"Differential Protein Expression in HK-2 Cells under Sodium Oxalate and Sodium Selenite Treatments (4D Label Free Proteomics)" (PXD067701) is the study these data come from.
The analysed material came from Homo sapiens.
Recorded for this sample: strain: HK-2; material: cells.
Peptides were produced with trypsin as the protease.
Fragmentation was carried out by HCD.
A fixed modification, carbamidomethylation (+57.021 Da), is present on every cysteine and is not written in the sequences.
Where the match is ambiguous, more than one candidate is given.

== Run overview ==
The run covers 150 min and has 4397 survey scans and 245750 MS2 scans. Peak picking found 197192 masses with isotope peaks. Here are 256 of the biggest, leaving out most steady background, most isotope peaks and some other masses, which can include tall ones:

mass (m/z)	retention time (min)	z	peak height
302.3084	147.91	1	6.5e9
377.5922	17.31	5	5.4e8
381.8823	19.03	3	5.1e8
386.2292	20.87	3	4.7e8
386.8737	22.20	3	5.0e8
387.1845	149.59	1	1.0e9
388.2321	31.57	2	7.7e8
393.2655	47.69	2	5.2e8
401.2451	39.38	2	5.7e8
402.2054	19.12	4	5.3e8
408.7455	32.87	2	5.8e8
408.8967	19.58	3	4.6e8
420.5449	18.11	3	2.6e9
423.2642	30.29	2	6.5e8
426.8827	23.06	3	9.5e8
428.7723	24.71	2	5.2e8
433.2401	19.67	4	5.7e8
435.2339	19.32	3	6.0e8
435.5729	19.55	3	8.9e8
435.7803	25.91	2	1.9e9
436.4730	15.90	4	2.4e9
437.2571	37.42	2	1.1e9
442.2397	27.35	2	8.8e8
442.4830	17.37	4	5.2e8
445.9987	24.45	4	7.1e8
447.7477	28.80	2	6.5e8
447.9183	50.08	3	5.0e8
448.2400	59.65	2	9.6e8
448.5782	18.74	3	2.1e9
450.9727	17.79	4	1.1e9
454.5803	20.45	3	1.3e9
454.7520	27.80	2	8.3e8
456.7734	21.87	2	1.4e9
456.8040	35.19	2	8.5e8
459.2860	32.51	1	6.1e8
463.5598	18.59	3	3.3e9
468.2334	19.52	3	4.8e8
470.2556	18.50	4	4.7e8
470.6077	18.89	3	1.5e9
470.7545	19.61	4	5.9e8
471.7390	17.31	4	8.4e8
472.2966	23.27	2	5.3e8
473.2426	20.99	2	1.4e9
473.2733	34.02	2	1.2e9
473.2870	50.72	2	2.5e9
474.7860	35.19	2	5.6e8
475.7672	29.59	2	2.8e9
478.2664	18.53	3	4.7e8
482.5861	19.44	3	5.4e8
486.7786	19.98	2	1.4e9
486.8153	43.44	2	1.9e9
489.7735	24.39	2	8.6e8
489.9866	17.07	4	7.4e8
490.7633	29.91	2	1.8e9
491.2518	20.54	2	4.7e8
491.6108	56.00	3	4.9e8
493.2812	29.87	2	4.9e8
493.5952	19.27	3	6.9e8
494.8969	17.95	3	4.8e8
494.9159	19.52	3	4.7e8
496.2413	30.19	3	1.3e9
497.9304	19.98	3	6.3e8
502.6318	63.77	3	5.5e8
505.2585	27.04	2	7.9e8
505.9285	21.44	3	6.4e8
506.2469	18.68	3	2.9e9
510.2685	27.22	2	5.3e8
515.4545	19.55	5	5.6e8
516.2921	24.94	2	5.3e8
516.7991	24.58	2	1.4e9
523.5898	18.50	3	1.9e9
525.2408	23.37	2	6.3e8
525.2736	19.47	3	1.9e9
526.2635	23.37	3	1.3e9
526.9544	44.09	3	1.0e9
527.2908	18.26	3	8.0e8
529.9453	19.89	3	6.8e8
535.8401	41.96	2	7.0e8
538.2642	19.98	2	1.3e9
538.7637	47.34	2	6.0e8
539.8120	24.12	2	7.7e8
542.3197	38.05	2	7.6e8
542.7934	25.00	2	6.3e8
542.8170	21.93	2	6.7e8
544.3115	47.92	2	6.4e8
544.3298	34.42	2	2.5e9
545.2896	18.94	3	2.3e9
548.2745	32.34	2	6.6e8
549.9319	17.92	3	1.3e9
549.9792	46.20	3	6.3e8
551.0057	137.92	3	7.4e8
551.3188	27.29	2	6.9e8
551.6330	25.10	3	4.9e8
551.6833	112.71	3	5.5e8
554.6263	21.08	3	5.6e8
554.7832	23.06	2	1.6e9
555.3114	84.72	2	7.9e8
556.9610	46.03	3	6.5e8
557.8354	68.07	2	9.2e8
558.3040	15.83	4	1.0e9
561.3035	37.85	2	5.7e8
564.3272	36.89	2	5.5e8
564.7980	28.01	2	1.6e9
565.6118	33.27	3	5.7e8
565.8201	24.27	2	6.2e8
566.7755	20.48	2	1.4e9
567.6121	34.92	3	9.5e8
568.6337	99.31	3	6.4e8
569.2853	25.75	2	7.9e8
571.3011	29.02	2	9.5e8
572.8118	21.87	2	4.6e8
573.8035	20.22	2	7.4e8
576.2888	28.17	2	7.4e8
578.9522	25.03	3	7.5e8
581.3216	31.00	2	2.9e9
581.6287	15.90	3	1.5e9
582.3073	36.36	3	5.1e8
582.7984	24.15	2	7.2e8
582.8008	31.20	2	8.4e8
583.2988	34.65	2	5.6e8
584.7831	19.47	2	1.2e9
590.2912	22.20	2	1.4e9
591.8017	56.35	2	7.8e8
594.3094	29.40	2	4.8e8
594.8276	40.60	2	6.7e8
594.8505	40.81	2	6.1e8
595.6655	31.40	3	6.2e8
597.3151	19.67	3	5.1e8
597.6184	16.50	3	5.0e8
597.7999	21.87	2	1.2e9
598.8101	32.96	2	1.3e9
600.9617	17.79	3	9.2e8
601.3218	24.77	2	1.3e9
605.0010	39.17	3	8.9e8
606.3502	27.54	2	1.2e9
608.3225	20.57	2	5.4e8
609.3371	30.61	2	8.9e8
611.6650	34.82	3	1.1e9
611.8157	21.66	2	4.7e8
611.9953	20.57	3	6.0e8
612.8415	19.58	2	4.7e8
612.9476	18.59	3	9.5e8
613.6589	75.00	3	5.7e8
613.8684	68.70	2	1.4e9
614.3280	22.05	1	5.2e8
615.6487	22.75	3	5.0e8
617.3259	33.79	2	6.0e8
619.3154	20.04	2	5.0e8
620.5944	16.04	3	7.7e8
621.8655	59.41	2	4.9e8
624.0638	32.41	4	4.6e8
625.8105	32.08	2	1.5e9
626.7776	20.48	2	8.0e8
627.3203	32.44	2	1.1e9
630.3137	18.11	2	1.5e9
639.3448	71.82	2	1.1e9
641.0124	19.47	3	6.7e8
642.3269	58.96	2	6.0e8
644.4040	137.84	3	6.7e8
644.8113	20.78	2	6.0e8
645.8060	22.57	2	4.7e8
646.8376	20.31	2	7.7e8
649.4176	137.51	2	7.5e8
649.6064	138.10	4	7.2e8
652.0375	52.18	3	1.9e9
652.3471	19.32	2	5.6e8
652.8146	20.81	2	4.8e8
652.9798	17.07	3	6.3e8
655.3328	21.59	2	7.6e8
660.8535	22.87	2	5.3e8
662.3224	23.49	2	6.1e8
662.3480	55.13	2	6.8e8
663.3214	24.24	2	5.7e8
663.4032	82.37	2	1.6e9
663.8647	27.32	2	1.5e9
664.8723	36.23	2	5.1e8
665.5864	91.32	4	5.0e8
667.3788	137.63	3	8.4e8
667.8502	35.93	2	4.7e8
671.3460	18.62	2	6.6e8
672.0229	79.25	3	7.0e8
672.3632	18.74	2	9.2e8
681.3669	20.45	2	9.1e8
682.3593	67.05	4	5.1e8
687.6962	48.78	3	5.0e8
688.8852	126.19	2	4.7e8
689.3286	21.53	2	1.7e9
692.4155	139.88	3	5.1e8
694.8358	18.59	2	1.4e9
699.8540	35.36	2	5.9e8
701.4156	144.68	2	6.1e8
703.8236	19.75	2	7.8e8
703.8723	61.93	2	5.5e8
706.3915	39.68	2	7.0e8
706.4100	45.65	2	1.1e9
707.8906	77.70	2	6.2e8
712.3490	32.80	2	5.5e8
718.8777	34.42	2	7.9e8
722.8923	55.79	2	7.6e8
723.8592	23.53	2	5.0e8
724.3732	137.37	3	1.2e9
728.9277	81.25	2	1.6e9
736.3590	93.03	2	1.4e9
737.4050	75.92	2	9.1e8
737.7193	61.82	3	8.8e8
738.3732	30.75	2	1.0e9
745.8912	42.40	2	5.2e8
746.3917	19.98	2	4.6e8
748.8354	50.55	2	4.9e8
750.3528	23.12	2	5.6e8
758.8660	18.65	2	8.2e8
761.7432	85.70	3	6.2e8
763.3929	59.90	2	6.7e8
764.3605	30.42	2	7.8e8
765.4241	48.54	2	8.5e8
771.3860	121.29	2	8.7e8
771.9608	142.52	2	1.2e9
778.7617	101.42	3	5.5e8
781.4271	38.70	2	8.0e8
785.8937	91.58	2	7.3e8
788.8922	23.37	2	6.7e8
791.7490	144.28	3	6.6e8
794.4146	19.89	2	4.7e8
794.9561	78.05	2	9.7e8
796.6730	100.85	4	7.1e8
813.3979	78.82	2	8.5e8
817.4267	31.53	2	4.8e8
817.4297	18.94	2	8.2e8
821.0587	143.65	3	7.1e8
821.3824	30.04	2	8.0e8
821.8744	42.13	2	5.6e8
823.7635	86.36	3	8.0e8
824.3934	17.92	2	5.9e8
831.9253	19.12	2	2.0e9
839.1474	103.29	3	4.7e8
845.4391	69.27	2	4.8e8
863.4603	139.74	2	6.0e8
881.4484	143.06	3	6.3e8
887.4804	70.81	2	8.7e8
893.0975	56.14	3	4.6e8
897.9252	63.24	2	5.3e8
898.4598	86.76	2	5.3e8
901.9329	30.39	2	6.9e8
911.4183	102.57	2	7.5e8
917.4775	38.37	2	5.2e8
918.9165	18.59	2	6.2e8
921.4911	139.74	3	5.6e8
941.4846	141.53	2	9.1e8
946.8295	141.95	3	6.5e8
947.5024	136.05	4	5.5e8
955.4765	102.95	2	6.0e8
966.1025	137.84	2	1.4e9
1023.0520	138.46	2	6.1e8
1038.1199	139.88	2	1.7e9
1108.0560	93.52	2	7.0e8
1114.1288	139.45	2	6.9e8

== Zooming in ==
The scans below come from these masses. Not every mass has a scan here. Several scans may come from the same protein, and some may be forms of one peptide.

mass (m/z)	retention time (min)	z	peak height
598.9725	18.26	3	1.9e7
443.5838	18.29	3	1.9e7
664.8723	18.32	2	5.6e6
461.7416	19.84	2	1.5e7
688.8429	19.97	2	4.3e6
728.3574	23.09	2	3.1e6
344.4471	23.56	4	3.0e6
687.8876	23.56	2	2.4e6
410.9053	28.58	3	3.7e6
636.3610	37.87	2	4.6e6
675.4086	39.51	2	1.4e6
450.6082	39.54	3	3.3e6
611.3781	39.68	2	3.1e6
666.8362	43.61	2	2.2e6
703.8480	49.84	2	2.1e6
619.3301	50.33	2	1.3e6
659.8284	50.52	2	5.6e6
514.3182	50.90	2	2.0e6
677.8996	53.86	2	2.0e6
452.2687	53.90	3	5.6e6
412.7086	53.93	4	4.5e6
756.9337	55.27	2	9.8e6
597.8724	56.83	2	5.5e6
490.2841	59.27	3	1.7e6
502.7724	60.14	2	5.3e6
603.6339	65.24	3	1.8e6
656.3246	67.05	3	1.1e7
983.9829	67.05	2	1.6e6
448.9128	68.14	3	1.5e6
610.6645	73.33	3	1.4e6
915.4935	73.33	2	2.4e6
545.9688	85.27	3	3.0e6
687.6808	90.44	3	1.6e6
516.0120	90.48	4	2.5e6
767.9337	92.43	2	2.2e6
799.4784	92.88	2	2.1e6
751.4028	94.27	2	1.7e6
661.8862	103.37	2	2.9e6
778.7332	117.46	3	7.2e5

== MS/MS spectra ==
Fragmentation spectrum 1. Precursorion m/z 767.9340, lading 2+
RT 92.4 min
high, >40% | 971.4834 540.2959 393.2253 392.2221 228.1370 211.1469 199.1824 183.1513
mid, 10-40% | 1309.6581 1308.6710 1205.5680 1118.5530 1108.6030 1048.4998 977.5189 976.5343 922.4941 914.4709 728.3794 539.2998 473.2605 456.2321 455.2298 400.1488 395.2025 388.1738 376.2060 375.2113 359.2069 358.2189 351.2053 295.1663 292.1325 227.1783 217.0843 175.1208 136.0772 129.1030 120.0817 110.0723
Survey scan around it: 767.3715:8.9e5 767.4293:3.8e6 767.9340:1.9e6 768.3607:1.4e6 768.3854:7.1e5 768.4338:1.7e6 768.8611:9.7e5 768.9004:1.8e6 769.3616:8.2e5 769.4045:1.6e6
Top hit: LLAESVTEVEIFGK
Estimated confidence: 90%
Also possible: -
Protein: Cytoplasmic dynein 1 heavy chain 1 (DYNC1H1, Q14204)
Explained peaks: 351.21 is y3, 922.49 is y8, 1108.60 is y10, 1308.67 is y12, 227.18 is b2, 129.10 is y1-H2O, 199.18 is a2, 120.08 is imm F

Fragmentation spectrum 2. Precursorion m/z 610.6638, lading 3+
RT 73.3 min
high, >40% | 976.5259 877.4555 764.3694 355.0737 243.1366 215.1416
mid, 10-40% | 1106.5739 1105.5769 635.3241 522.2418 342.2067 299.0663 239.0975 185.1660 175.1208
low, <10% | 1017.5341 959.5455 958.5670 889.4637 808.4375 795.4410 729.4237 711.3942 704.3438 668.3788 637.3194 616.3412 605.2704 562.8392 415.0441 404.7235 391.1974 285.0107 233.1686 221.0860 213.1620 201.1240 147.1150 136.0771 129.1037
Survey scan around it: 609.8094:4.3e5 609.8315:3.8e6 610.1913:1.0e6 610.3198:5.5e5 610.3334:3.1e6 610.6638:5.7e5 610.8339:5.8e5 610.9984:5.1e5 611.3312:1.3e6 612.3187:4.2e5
Top hit: LSAVSQQVQCIQEALR
Estimated confidence: 85%
Also possible: -
Protein: Cytoplasmic dynein 1 heavy chain 1 (DYNC1H1, Q14204)
Explained peaks: 175.12 is y1, 616.34 is y5, 729.42 is y6, 889.46 is y7, 1017.53 is y8, 201.12 is b2, 795.44 is b8-H2O

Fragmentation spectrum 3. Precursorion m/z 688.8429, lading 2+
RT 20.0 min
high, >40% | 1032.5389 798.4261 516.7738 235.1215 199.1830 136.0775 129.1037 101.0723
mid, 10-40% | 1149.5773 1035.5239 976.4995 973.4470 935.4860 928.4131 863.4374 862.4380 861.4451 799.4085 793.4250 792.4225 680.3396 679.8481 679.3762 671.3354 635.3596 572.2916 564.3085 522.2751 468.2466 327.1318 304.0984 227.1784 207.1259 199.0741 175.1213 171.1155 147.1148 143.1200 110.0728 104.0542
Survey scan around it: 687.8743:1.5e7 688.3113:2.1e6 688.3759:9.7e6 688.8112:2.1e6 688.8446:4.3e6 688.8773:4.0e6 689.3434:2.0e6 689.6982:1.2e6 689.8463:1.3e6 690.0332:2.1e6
Top hit: DTQPHYIYSPR
Estimated confidence: 99%
Also possible: -
Protein: Cytoplasmic dynein 1 heavy chain 1 (DYNC1H1, Q14204)
Explained peaks: 175.12 is y1, 522.28 is y4, 635.36 is y5, 798.43 is y6, 935.49 is y7, 468.25 is y7++, 1032.54 is y8, 516.77 is y8++, 572.29 is y9-NH3++, 199.07 is b2-H2O, 327.13 is b3-H2O, 207.13 is int(PH-CO), 235.12 is int(PH), 101.07 is imm Q, 110.07 is imm H, 136.08 is imm Y

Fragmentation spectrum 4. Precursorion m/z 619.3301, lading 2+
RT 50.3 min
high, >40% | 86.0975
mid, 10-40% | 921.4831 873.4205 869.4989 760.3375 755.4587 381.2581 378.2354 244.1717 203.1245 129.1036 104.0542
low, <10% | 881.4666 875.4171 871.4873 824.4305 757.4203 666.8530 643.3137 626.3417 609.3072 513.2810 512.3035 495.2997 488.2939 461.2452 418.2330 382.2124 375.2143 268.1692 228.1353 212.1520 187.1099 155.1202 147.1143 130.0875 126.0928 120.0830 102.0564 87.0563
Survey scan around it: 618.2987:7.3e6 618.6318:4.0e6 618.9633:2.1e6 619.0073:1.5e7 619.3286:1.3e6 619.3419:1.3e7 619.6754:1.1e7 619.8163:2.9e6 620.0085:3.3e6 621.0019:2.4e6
Top hit: unidentified

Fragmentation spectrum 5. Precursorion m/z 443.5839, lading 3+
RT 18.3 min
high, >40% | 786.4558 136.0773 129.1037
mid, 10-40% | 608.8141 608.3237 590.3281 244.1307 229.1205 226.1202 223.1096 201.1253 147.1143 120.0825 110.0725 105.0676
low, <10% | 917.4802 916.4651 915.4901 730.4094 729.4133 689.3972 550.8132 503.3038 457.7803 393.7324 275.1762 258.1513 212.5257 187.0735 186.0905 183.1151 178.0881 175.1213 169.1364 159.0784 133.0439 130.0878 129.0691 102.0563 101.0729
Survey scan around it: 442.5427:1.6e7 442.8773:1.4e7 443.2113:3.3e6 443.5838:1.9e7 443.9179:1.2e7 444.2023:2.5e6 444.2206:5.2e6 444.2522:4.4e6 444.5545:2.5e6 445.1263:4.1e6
Top hit: IDADKPVSSQLR
Estimated confidence: 99%
Also possible: -
Protein: Cytoplasmic dynein 1 heavy chain 1 (DYNC1H1, Q14204)
Explained peaks: 175.12 is y1, 503.30 is y4, 590.33 is y5, 689.40 is y6, 786.46 is y7, 393.73 is y7++, 457.78 is y8++, 550.81 is y10++, 608.32 is y11++, 229.12 is b2, 201.13 is a2, 101.07 is imm Q

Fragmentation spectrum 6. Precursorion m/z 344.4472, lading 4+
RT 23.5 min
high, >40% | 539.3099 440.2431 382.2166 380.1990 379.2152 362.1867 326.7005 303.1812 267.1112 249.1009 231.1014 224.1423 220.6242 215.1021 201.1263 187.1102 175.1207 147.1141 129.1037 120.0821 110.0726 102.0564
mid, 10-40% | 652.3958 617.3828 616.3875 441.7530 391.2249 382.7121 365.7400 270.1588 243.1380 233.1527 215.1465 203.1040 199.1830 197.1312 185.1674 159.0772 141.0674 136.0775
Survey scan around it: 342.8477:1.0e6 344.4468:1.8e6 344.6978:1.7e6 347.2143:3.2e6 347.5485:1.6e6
Top hit: EHLITELVHQR
Estimated confidence: 99%
Also possible: -
Protein: Cytoplasmic dynein 1 heavy chain 1 (DYNC1H1, Q14204)
Explained peaks: 175.12 is y1, 303.18 is y2, 440.24 is y3, 220.62 is y3++, 539.31 is y4, 270.16 is y4++, 652.40 is y5, 326.70 is y5++, 391.22 is y6++, 441.75 is y7++, 267.11 is b2, 380.20 is b3, 362.19 is b6++, 382.22 is y6-H2O++, 382.71 is y6-NH3++, 249.10 is b2-H2O, 102.06 is a1, 203.10 is int(TE-CO), 231.10 is int(TE), 243.14 is int(EL), 110.07 is imm H

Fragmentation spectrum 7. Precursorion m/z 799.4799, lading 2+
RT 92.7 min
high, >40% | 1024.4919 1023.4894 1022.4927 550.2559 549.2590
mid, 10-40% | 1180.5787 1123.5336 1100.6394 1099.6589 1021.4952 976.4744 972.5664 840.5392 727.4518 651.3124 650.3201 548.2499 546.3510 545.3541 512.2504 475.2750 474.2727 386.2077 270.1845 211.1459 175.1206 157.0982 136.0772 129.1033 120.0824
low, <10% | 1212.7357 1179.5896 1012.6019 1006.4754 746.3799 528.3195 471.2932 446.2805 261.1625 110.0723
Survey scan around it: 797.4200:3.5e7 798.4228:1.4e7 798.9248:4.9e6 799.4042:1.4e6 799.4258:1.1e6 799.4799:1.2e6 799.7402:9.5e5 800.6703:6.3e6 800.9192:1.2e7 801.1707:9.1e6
Top hit: LSNAISTALPLTQLR
Estimated confidence: 90%
Also possible: -
Protein: Cytoplasmic dynein 1 heavy chain 1 (DYNC1H1, Q14204)
Explained peaks: 175.12 is y1, 727.45 is y6, 840.54 is y7, 1099.66 is y10, 1212.74 is y11, 386.21 is b4

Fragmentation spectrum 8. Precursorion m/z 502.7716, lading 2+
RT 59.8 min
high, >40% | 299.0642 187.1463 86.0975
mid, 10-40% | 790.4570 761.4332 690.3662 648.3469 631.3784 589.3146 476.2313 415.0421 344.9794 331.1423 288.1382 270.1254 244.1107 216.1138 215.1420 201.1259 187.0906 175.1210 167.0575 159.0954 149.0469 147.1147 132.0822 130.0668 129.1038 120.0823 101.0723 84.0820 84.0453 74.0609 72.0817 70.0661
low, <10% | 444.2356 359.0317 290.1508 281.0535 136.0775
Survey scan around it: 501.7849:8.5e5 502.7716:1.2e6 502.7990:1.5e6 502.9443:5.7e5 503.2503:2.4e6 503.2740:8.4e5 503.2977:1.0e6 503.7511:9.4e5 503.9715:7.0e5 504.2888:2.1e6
Top hit: GWLMQLEK
Estimated confidence: 40%
Also possible: -
Protein: Cytoplasmic dynein 1 heavy chain 1 (DYNC1H1, Q14204), if the peptide is right
Explained peaks: 147.11 is y1, 648.35 is y5, 761.43 is y6, 244.11 is b2, 129.10 is y1-H2O, 216.11 is a2, 84.05 is imm E-H2O, 84.08 is imm K-NH3, 86.10 is imm L/I, 101.07 is imm Q

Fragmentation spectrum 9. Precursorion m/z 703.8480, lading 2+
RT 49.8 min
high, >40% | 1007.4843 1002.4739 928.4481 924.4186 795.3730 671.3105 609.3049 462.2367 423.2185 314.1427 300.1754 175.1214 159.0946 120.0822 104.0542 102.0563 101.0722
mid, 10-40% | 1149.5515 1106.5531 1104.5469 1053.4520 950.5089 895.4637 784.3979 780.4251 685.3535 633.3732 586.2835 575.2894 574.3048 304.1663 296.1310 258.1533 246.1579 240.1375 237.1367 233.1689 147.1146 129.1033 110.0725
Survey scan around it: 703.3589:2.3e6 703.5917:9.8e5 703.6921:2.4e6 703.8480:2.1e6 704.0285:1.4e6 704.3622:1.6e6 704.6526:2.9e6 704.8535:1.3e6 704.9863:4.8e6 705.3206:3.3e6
Top hit: GSLFSMLHQACR
Estimated confidence: 90%
Also possible: -
Protein: Cytoplasmic dynein 1 heavy chain 1 (DYNC1H1, Q14204)
Explained peaks: 175.12 is y1, 671.31 is y5, 784.40 is y6, 1002.47 is y8, 1149.55 is y9, 240.14 is b3-H2O, 101.07 is imm Q, 104.05 is imm M, 110.07 is imm H, 120.08 is imm F

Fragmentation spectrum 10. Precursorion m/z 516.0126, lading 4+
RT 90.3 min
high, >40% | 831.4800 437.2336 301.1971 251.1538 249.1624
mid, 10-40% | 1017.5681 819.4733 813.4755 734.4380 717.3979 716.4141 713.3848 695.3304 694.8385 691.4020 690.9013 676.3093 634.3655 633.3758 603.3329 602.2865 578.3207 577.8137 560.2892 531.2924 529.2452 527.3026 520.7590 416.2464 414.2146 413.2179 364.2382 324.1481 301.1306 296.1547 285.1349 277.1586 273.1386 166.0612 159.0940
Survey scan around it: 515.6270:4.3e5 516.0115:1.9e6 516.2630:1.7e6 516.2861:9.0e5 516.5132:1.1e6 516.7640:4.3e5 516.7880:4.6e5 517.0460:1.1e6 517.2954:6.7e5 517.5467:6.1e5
Top hit: HYLDFINHYANLFHEK
Estimated confidence: 99%
Also possible: -
Protein: Cytoplasmic dynein 1 heavy chain 1 (DYNC1H1, Q14204)
Explained peaks: 413.22 is y3, 560.29 is y4, 301.13 is b2, 414.21 is b3, 529.25 is b4, 676.31 is b5, 520.76 is b8++, 602.29 is b9++, 694.84 is b11++, 273.14 is a2

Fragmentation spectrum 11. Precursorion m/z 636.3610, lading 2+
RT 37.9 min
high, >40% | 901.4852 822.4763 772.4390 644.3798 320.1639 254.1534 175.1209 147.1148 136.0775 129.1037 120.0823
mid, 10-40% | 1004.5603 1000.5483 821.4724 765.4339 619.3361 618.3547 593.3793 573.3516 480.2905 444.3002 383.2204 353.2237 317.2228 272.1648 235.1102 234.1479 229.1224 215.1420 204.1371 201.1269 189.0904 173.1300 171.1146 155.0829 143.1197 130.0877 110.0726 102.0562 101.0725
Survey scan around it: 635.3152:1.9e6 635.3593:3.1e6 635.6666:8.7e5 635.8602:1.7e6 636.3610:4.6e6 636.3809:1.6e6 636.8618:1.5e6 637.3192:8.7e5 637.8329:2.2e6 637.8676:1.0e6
Top hit: GLTVEQAEAVVR
Estimated confidence: 99%
Also possible: -
Protein: Cytoplasmic dynein 1 heavy chain 1 (DYNC1H1, Q14204)
Explained peaks: 175.12 is y1, 444.30 is y4, 644.38 is y6, 772.44 is y7, 901.49 is y8, 1000.55 is y9, 171.11 is b2, 272.16 is b3, 254.15 is b3-H2O, 353.22 is b4-H2O, 143.12 is a2, 101.07 is imm Q, 102.06 is imm E

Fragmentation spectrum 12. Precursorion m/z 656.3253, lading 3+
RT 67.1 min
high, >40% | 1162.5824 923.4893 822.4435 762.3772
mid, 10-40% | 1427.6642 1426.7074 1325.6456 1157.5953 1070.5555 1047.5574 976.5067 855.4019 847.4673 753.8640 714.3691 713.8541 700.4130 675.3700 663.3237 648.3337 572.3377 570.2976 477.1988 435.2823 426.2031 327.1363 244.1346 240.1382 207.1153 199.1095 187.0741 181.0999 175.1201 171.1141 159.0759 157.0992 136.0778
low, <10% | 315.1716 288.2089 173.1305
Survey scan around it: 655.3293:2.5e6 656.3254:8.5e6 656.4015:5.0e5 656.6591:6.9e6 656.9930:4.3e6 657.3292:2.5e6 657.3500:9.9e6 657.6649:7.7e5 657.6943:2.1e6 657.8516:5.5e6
Top hit: GTVGEPTYDAEFQHFLR
Estimated confidence: 99%
Also possible: -
Protein: Cytoplasmic dynein 1 heavy chain 1 (DYNC1H1, Q14204)
Explained peaks: 175.12 is y1, 288.21 is y2, 435.28 is y3, 572.34 is y4, 847.47 is y6, 976.51 is y7, 1047.56 is y8, 1162.58 is y9, 1325.65 is y10, 663.32 is y10++, 1426.71 is y11, 713.85 is y11++, 762.38 is y12++, 855.40 is y14++, 159.08 is b2, 315.17 is b4, 753.86 is y12-NH3++, 240.14 is b3-H2O, 426.20 is b5-H2O, 157.10 is int(VG), 171.11 is int(PT-CO), 181.10 is int(PT-H2O), 187.07 is int(GE), 199.11 is int(PT), 136.08 is imm Y

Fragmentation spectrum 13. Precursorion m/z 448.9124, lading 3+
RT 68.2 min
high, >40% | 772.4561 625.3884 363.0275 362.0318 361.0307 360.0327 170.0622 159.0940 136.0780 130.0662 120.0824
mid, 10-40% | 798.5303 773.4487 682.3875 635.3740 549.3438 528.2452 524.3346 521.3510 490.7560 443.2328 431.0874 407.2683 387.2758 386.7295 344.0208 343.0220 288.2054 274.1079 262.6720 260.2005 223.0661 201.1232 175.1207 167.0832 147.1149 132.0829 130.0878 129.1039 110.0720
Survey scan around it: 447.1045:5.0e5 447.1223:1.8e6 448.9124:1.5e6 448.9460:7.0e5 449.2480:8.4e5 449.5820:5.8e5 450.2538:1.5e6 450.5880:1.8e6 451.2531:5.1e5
Top hit: WTDGLFTHVLR
Estimated confidence: 99%
Also possible: -
Protein: Cytoplasmic dynein 1 heavy chain 1 (DYNC1H1, Q14204)
Explained peaks: 175.12 is y1, 288.21 is y2, 387.28 is y3, 524.33 is y4, 262.67 is y4++, 625.39 is y5, 772.46 is y6, 386.73 is y6++, 443.23 is parent-NH3+++, 274.11 is int(TDG), 110.07 is imm H, 120.08 is imm F, 159.09 is imm W

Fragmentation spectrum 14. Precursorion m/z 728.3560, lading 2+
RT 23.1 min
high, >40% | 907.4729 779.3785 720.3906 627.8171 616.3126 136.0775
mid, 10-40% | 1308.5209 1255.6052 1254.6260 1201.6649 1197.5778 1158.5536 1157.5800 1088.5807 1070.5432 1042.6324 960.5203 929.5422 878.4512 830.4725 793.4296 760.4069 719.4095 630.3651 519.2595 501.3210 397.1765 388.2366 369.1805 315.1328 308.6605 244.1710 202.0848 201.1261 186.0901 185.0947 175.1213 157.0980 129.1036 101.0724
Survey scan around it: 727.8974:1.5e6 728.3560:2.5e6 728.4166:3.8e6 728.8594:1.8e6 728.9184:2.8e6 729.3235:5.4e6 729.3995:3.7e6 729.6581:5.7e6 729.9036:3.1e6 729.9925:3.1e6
Top hit: SNPSYNYEIVNR
Estimated confidence: 99%
Also possible: -
Protein: Cytoplasmic dynein 1 heavy chain 1 (DYNC1H1, Q14204)
Explained peaks: 175.12 is y1, 388.24 is y3, 501.32 is y4, 630.37 is y5, 793.43 is y6, 907.47 is y7, 1070.54 is y8, 1157.58 is y9, 1254.63 is y10, 627.82 is y10++, 202.08 is b2, 136.08 is imm Y

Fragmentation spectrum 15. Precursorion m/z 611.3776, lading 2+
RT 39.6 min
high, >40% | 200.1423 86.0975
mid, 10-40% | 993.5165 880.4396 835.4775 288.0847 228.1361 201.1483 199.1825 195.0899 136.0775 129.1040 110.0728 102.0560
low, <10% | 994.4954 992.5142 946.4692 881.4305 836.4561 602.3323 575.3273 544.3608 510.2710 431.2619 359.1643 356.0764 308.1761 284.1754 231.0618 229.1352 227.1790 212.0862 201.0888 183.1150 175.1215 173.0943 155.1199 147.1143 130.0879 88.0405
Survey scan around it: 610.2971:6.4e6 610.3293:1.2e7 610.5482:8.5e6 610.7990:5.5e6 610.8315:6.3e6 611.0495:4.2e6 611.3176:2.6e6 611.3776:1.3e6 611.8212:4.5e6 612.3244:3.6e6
Top hit: none found

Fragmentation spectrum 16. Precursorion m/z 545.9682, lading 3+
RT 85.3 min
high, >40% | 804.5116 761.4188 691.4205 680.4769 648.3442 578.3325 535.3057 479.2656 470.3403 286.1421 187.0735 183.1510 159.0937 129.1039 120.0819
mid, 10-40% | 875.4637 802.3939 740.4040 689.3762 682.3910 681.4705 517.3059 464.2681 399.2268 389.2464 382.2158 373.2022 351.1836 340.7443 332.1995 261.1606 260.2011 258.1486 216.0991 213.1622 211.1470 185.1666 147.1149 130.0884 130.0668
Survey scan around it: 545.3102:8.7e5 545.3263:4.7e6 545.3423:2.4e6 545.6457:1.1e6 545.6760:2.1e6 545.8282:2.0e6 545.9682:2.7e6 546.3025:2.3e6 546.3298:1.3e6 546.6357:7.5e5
Top hit: NVHLAPGWLMQLEK
Estimated confidence: 99%
Also possible: -
Protein: Cytoplasmic dynein 1 heavy chain 1 (DYNC1H1, Q14204)
Explained peaks: 147.11 is y1, 389.25 is y3, 517.31 is y4, 648.34 is y5, 351.18 is b3, 464.27 is b4, 535.31 is b5, 689.38 is b7, 875.46 is b8, 129.10 is y1-H2O, 130.09 is y1-NH3, 258.15 is y2-H2O, 130.07 is y2-NH3++, 159.09 is imm W
Likely co-fragmented peptide: DAVLLVFANK (2+, m/z 545.33): 187.07 is b2, 261.16 is y2, 286.14 is b3, 332.20 is y3, 399.23 is b4, 479.27 is y4, 691.42 is y6, 804.51 is y7

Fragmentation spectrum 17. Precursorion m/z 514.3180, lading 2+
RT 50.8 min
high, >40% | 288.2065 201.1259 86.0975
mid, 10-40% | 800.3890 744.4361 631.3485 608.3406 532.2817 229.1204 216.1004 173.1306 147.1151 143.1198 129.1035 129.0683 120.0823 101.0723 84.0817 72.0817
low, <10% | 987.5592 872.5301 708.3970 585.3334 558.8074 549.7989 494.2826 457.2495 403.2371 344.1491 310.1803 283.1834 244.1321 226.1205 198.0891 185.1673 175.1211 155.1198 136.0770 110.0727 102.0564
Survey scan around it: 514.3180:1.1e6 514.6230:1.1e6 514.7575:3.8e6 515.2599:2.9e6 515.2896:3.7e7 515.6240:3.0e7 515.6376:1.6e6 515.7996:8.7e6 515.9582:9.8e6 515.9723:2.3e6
Top hit: not identified

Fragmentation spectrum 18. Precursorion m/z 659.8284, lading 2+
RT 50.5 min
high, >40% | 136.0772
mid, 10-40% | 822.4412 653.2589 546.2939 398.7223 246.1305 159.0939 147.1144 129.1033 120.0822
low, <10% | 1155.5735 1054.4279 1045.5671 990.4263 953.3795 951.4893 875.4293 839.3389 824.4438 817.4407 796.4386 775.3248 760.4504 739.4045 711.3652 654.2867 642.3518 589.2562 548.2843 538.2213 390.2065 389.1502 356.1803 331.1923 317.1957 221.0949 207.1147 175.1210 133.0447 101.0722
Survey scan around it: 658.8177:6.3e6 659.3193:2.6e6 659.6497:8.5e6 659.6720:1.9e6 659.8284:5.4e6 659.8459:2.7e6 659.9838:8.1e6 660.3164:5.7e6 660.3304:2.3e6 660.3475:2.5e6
Top hit: YGFEYLGVQDK
Estimated confidence: 99%
Also possible: -
Protein: Cytoplasmic dynein 1 heavy chain 1 (DYNC1H1, Q14204)
Explained peaks: 147.11 is y1, 390.21 is y3, 546.29 is y5, 822.44 is y7, 951.49 is y8, 1155.57 is y10, 221.09 is b2, 129.10 is y1-H2O, 642.35 is y6-NH3, 101.07 is imm Q, 120.08 is imm F, 136.08 is imm Y

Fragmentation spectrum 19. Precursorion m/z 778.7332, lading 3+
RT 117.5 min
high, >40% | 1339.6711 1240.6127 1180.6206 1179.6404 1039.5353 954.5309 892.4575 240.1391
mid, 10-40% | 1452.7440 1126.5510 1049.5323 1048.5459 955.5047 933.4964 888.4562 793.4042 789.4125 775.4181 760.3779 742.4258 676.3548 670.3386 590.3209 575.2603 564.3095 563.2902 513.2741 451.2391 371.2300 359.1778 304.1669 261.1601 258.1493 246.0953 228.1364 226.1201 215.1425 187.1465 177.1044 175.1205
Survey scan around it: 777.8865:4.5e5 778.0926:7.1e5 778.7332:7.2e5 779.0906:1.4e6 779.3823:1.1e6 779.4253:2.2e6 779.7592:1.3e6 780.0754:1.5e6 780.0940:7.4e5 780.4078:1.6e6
Top hit: no reliable match

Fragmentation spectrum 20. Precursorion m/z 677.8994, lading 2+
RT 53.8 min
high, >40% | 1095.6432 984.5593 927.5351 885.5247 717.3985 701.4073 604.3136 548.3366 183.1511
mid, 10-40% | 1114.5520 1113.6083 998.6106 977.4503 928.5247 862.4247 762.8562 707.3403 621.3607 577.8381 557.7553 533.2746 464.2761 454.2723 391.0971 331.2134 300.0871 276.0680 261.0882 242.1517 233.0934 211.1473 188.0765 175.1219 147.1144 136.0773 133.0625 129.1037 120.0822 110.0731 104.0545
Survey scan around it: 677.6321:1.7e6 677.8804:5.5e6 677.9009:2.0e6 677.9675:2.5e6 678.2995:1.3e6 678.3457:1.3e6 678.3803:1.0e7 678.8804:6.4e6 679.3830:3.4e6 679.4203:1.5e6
Top hit: ISPDKIPWSALK
Estimated confidence: 40%
Also possible: TAVRARM(+15.99)PALPR (prob. 10%)
The fragments do not clearly separate these candidates.
Protein: Cytoplasmic dynein 1 heavy chain 1 (DYNC1H1, Q14204), if the peptide is right
Explained peaks (best match): 147.11 is y1, 701.41 is y6, 577.84 is y10++, 129.10 is y1-H2O

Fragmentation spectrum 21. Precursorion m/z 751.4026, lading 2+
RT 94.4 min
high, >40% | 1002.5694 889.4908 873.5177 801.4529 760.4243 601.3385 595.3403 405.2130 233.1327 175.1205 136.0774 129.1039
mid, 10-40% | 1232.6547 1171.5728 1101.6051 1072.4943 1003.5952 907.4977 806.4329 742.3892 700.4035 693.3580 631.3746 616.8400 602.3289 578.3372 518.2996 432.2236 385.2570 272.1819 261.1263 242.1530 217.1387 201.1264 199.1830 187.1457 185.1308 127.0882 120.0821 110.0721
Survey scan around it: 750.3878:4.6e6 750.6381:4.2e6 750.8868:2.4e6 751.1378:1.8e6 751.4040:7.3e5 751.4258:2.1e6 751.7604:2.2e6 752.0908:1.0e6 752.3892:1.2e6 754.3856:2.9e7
Top hit: VGDEDLLEIIGNSK
Estimated confidence: 90%
Also possible: -
Protein: Cytoplasmic dynein 1 heavy chain 1 (DYNC1H1, Q14204)
Explained peaks: 405.21 is y4, 518.30 is y5, 631.37 is y6, 760.42 is y7, 873.52 is y8, 1101.61 is y10, 693.36 is y13-NH3++, 129.10 is a2, 742.39 is parent-H2O++

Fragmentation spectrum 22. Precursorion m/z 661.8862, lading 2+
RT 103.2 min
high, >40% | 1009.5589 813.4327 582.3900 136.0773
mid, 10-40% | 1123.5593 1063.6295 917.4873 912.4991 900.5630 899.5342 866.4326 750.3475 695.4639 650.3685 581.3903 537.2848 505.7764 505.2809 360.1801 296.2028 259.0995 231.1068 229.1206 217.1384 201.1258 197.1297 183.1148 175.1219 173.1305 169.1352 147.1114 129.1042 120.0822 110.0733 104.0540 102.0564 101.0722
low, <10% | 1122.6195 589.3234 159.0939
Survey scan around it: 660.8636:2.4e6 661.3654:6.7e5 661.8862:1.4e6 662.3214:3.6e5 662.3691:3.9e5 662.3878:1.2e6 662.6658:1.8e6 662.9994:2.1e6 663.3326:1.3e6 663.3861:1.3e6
Top hit: VTLPVYLNFTR
Estimated confidence: 99%
Also possible: -
Protein: Cytoplasmic dynein 1 heavy chain 1 (DYNC1H1, Q14204)
Explained peaks: 175.12 is y1, 537.28 is y4, 650.37 is y5, 813.43 is y6, 912.50 is y7, 1009.56 is y8, 505.28 is y8++, 201.13 is b2, 183.11 is b2-H2O, 296.20 is b3-H2O, 173.13 is a2, 169.14 is int(PV-CO), 197.13 is int(PV), 120.08 is imm F, 136.08 is imm Y

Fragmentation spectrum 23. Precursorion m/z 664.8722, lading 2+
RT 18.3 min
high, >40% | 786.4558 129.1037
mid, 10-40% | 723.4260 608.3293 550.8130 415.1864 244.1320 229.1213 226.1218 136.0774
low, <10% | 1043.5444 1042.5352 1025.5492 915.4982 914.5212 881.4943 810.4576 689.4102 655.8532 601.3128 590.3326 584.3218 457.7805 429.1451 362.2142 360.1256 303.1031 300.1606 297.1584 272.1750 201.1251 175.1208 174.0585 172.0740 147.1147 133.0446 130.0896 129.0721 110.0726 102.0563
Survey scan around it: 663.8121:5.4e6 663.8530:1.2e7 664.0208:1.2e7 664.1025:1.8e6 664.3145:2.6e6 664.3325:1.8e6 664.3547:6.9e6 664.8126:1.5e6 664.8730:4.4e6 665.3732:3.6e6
Same neutral mass as scan 5, in a different charge state and at about the same time. The peaks in common include that scan's b2, y1, y5, y7, y8++, y10++ and y11++.
Top hit: IDADKPVSSQLR
Estimated confidence: 99%
Also possible: -
Protein: Cytoplasmic dynein 1 heavy chain 1 (DYNC1H1, Q14204)
Explained peaks: 175.12 is y1, 590.33 is y5, 786.46 is y7, 457.78 is y8++, 550.81 is y10++, 608.33 is y11++, 229.12 is b2, 300.16 is b3, 415.19 is b4, 201.13 is a2, 244.13 is int(DK)

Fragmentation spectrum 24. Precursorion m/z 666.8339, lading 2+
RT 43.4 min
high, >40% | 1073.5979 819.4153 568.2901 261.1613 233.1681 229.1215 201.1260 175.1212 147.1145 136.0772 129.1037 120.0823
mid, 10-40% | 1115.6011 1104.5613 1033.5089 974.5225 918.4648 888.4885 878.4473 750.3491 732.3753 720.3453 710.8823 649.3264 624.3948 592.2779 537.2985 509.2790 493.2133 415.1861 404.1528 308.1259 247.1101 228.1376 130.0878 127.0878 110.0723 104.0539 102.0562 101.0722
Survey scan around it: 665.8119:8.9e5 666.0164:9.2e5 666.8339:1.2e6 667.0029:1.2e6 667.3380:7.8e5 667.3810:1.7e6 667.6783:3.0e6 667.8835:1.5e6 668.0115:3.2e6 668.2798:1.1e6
Top hit: DLADVVQVCEGK
Estimated confidence: 99%
Also possible: -
Protein: Cytoplasmic dynein 1 heavy chain 1 (DYNC1H1, Q14204)
Explained peaks: 147.11 is y1, 493.21 is y4, 592.28 is y5, 720.35 is y6, 819.42 is y7, 1033.51 is y9, 1104.56 is y10, 229.12 is b2, 415.19 is b4, 129.10 is y1-H2O, 130.09 is y1-NH3, 201.13 is a2, 101.07 is imm Q, 102.06 is imm E

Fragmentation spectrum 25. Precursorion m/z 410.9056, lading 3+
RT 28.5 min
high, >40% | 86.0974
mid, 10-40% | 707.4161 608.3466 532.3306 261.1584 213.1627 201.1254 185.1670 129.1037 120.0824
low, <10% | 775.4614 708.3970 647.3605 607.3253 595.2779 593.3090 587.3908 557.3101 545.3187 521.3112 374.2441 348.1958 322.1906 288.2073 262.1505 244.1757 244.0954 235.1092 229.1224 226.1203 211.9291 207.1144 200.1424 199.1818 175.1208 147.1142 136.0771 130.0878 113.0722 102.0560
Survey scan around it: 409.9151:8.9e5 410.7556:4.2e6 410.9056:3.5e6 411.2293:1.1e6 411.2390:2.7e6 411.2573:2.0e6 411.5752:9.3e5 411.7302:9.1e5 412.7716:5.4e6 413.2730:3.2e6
Top hit: VENIKDPLFR
Estimated confidence: 90%
Also possible: -
Protein: Cytoplasmic dynein 1 heavy chain 1 (DYNC1H1, Q14204)
Explained peaks: 175.12 is y1, 322.19 is y2, 532.33 is y4, 647.36 is y5, 775.46 is y6, 229.12 is b2, 557.31 is y9-H2O++, 201.13 is a2, 244.10 is int(EN), 86.10 is imm L/I, 102.06 is imm E, 120.08 is imm F

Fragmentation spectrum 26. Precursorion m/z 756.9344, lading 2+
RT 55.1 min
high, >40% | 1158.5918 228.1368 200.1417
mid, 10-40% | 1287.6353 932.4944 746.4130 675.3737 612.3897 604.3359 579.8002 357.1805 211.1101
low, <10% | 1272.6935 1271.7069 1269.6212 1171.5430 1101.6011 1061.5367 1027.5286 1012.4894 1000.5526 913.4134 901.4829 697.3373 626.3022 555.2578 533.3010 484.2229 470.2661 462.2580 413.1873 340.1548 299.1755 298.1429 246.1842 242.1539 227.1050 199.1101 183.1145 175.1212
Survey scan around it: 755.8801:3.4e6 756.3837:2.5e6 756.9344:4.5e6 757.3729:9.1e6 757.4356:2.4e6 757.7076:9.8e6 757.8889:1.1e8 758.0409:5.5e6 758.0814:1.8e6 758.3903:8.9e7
Compared with scan 11, this peptide measures about 241.15 Da heavier. The peaks in common include scan 11's y1, y8 and y9.
Top hit: IQGLTVEQAEAVVR
Estimated confidence: 90%
Also possible: -
Protein: Cytoplasmic dynein 1 heavy chain 1 (DYNC1H1, Q14204)
Explained peaks: 175.12 is y1, 901.48 is y8, 1000.55 is y9, 1101.60 is y10, 1271.71 is y12, 242.15 is b2, 299.18 is b3
Likely co-fragmented peptide: NLEPEWAAAASEVK (2+, m/z 757.89): 228.14 is b2, 246.18 is y2, 357.18 is b3, 462.26 is y4, 533.30 is y5, 604.34 is y6, 675.37 is y7, 746.41 is y8, 932.49 is y9, 1061.54 is y10, 1158.59 is y11, 1287.64 is y12

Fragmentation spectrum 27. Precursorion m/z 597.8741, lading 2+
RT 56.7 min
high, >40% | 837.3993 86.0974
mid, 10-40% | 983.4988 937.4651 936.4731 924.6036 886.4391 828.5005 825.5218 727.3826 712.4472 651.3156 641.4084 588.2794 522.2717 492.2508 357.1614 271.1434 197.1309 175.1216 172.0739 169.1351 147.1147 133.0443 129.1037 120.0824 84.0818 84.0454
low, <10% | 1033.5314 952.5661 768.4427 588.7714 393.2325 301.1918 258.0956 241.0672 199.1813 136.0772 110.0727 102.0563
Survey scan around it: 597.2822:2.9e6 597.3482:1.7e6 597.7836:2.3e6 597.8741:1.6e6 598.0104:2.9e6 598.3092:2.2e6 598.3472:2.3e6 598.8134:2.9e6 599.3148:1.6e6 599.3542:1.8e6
Top hit: NGVVLAPVQLGK
Estimated confidence: 99%
Also possible: -
Protein: Cytoplasmic dynein 1 heavy chain 1 (DYNC1H1, Q14204)
Explained peaks: 147.11 is y1, 641.41 is y6, 712.45 is y7, 825.52 is y8, 924.60 is y9, 172.07 is b2, 271.14 is b3, 129.10 is y1-H2O, 84.05 is imm Q-NH3, 84.08 is imm K-NH3, 86.10 is imm L/I

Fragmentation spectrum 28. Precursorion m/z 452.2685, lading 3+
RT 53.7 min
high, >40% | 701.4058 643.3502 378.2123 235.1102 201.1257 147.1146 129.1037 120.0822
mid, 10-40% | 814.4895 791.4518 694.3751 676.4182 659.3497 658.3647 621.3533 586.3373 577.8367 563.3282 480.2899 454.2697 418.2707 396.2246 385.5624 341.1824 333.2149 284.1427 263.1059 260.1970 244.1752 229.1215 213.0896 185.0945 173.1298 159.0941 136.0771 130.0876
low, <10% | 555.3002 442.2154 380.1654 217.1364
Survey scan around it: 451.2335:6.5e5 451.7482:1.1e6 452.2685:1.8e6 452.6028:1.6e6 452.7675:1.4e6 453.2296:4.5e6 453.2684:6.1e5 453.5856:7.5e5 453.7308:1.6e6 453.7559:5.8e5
Top hit: ISPDKIPWSALK
Estimated confidence: 99%
Also possible: -
Protein: Cytoplasmic dynein 1 heavy chain 1 (DYNC1H1, Q14204)
Explained peaks: 147.11 is y1, 260.20 is y2, 418.27 is y4, 701.41 is y6, 814.49 is y7, 577.84 is y10++, 385.56 is y10+++, 621.35 is y11++, 201.13 is b2, 129.10 is y1-H2O, 130.09 is y1-NH3, 586.34 is y5-H2O, 173.13 is a2, 341.18 is int(PDK), 442.22 is int(PWSA), 454.27 is int(PDKI), 555.30 is int(PWSAL), 159.09 is imm W

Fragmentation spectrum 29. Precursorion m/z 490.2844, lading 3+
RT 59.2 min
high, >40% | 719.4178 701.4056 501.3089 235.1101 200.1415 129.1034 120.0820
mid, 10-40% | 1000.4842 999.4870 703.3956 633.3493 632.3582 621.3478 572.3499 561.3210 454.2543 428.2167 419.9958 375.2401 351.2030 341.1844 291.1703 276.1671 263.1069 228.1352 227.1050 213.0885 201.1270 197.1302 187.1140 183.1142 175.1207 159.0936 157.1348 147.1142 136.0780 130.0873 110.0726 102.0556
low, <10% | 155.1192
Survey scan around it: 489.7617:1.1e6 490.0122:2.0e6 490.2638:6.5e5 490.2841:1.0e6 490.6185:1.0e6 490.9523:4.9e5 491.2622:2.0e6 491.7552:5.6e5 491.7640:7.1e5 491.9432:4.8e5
Against scan 28, this peptide measures about 114.05 Da heavier. The peaks in common include scan 28's y1, y6 and y11++.
Top hit: NISPDKIPWSALK
Estimated confidence: 60%
Also possible: -
Protein: Cytoplasmic dynein 1 heavy chain 1 (DYNC1H1, Q14204), if the peptide is right
Explained peaks: 147.11 is y1, 701.41 is y6, 351.20 is y6++, 621.35 is y11++, 228.14 is b2, 129.10 is y1-H2O, 130.09 is y1-NH3, 201.13 is y4-NH3++, 200.14 is a2, 341.18 is int(PDK), 428.22 is int(SPDK), 159.09 is imm W

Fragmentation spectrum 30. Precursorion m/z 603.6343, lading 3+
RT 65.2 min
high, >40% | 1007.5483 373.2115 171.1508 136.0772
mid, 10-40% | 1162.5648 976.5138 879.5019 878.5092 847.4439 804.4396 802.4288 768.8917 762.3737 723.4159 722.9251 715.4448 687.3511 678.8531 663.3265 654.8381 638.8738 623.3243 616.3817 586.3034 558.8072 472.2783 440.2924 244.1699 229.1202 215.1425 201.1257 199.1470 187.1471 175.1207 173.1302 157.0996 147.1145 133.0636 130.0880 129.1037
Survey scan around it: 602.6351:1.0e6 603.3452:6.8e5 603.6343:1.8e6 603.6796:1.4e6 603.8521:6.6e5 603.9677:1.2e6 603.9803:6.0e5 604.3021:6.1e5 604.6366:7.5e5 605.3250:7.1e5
Compared with scan 12, the neutral mass is about 158.07 Da lighter. Recurring here: scan 12's y1, y7, y9, y10++ and y12++. Shifted by that mass: scan 12's b4 to 157.10 (b2 here).
Top hit: VGEPTYDAEFQHFLR
Estimated confidence: 85%
Also possible: -
Protein: Cytoplasmic dynein 1 heavy chain 1 (DYNC1H1, Q14204)
Explained peaks: 175.12 is y1, 847.44 is y6, 976.51 is y7, 1162.56 is y9, 663.33 is y10++, 762.37 is y12++, 157.10 is b2, 129.10 is a2, 136.08 is imm Y

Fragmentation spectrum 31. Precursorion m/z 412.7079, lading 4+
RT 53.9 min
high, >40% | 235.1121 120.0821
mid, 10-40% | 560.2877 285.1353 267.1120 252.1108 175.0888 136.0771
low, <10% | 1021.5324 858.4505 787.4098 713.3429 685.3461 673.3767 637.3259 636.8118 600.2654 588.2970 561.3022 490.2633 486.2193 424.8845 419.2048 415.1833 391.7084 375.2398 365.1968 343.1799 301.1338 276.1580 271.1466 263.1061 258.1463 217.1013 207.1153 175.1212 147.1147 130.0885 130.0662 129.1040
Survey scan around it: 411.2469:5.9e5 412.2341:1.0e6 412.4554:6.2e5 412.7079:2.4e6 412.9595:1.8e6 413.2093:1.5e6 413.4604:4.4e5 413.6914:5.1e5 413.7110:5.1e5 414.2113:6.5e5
Top hit: DFINHYANLFHEK
Estimated confidence: 99%
Also possible: -
Protein: Cytoplasmic dynein 1 heavy chain 1 (DYNC1H1, Q14204)
Explained peaks: 147.11 is y1, 276.16 is y2, 207.12 is y3++, 560.29 is y4, 673.38 is y5, 787.41 is y6, 858.45 is y7, 1021.53 is y8, 636.81 is y10++, 424.88 is y10+++, 263.11 is b2, 129.10 is y1-H2O, 130.09 is y1-NH3, 258.15 is y2-H2O, 130.07 is y2-NH3++, 235.11 is a2, 252.11 is int(NH), 267.11 is int(HE), 285.14 is int(FH), 301.13 is int(HY), 365.20 is int(INH), 120.08 is imm F, 136.08 is imm Y

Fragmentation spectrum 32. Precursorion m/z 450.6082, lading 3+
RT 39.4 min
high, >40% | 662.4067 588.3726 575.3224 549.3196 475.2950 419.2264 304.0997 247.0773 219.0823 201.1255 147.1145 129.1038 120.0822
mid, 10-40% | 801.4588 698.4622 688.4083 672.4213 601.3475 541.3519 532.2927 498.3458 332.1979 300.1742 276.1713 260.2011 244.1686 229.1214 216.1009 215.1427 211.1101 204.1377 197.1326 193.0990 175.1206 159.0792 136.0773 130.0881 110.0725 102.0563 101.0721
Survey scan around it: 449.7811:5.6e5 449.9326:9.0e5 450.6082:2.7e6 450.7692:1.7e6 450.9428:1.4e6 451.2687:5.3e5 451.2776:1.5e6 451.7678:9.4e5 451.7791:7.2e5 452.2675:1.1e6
Top hit: QGHLLLIGVSGAGK
Estimated confidence: 99%
Also possible: -
Protein: Cytoplasmic dynein 1 heavy chain 1 (DYNC1H1, Q14204)
Explained peaks: 147.11 is y1, 204.14 is y2, 332.20 is y4, 419.23 is y5, 575.32 is y7, 688.41 is y8, 549.32 is b5, 662.41 is b6, 129.10 is y1-H2O, 130.09 is y1-NH3, 532.29 is b5-NH3, 101.07 is a1, 216.10 is int(SGA), 110.07 is imm H

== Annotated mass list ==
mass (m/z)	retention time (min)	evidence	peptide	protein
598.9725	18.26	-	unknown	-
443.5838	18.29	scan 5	IDADKPVSSQLR	DYNC1H1
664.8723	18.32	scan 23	IDADKPVSSQLR	DYNC1H1
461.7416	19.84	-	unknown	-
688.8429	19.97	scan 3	DTQPHYIYSPR	DYNC1H1
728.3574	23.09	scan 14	SNPSYNYEIVNR	DYNC1H1
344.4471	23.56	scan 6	EHLITELVHQR	DYNC1H1
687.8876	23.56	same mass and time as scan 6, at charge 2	EHLITELVHQR	DYNC1H1
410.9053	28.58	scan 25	VENIKDPLFR	DYNC1H1
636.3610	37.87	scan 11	GLTVEQAEAVVR	DYNC1H1
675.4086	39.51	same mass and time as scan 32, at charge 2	QGHLLLIGVSGAGK	DYNC1H1
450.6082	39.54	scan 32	QGHLLLIGVSGAGK	DYNC1H1
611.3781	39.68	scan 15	unknown	-
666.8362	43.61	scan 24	DLADVVQVCEGK	DYNC1H1
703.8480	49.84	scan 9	GSLFSMLHQACR	DYNC1H1
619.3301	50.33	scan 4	unknown	-
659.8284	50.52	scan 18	YGFEYLGVQDK	DYNC1H1
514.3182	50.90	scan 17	unknown	-
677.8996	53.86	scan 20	ISPDKIPWSALK (only a guess)	DYNC1H1, if the peptide is right
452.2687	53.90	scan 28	ISPDKIPWSALK	DYNC1H1
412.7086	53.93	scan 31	DFINHYANLFHEK	DYNC1H1
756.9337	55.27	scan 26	IQGLTVEQAEAVVR	DYNC1H1
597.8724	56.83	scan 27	NGVVLAPVQLGK	DYNC1H1
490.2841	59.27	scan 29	NISPDKIPWSALK (uncertain)	DYNC1H1, if the peptide is right
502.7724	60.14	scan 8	GWLMQLEK (only a guess)	DYNC1H1, if the peptide is right
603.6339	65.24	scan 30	VGEPTYDAEFQHFLR	DYNC1H1
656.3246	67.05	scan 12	GTVGEPTYDAEFQHFLR	DYNC1H1
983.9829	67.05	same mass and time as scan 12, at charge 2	GTVGEPTYDAEFQHFLR	DYNC1H1
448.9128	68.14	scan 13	WTDGLFTHVLR	DYNC1H1
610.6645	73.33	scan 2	LSAVSQQVQCIQEALR	DYNC1H1
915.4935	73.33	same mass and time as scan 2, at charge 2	LSAVSQQVQCIQEALR	DYNC1H1
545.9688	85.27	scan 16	NVHLAPGWLMQLEK	DYNC1H1
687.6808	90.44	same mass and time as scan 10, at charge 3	HYLDFINHYANLFHEK	DYNC1H1
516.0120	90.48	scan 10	HYLDFINHYANLFHEK	DYNC1H1
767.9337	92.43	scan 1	LLAESVTEVEIFGK	DYNC1H1
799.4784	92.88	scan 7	LSNAISTALPLTQLR	DYNC1H1
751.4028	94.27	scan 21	VGDEDLLEIIGNSK	DYNC1H1
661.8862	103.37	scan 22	VTLPVYLNFTR	DYNC1H1
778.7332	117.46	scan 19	unknown	-

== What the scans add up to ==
- Scans 1, 2, 3, 5, 6, 7, 9, 10, 11, 12, 13, 14, 16, 18, 21, 22, 23, 24, 25, 26, 27, 28, 30, 31 and 32: 24 peptides of Cytoplasmic dynein 1 heavy chain 1 (DYNC1H1, Q14204). These scans cover residues 125-136, 1632-1645, 1716-1729, 1809-1819, 1868-1878, 1968-1983, 2275-2285, 2456-2467, 2646-2657, 2787-2797, 2930-2943, 3175-3190, 3373-3384, 3894-3910, 3924-3937, 4098-4111, 4233-4244, 4402-4411, 4430-4441, 4577-4591 and 4605-4615 of its 4646 residues. Scans 8, 20 and 29 may belong here too.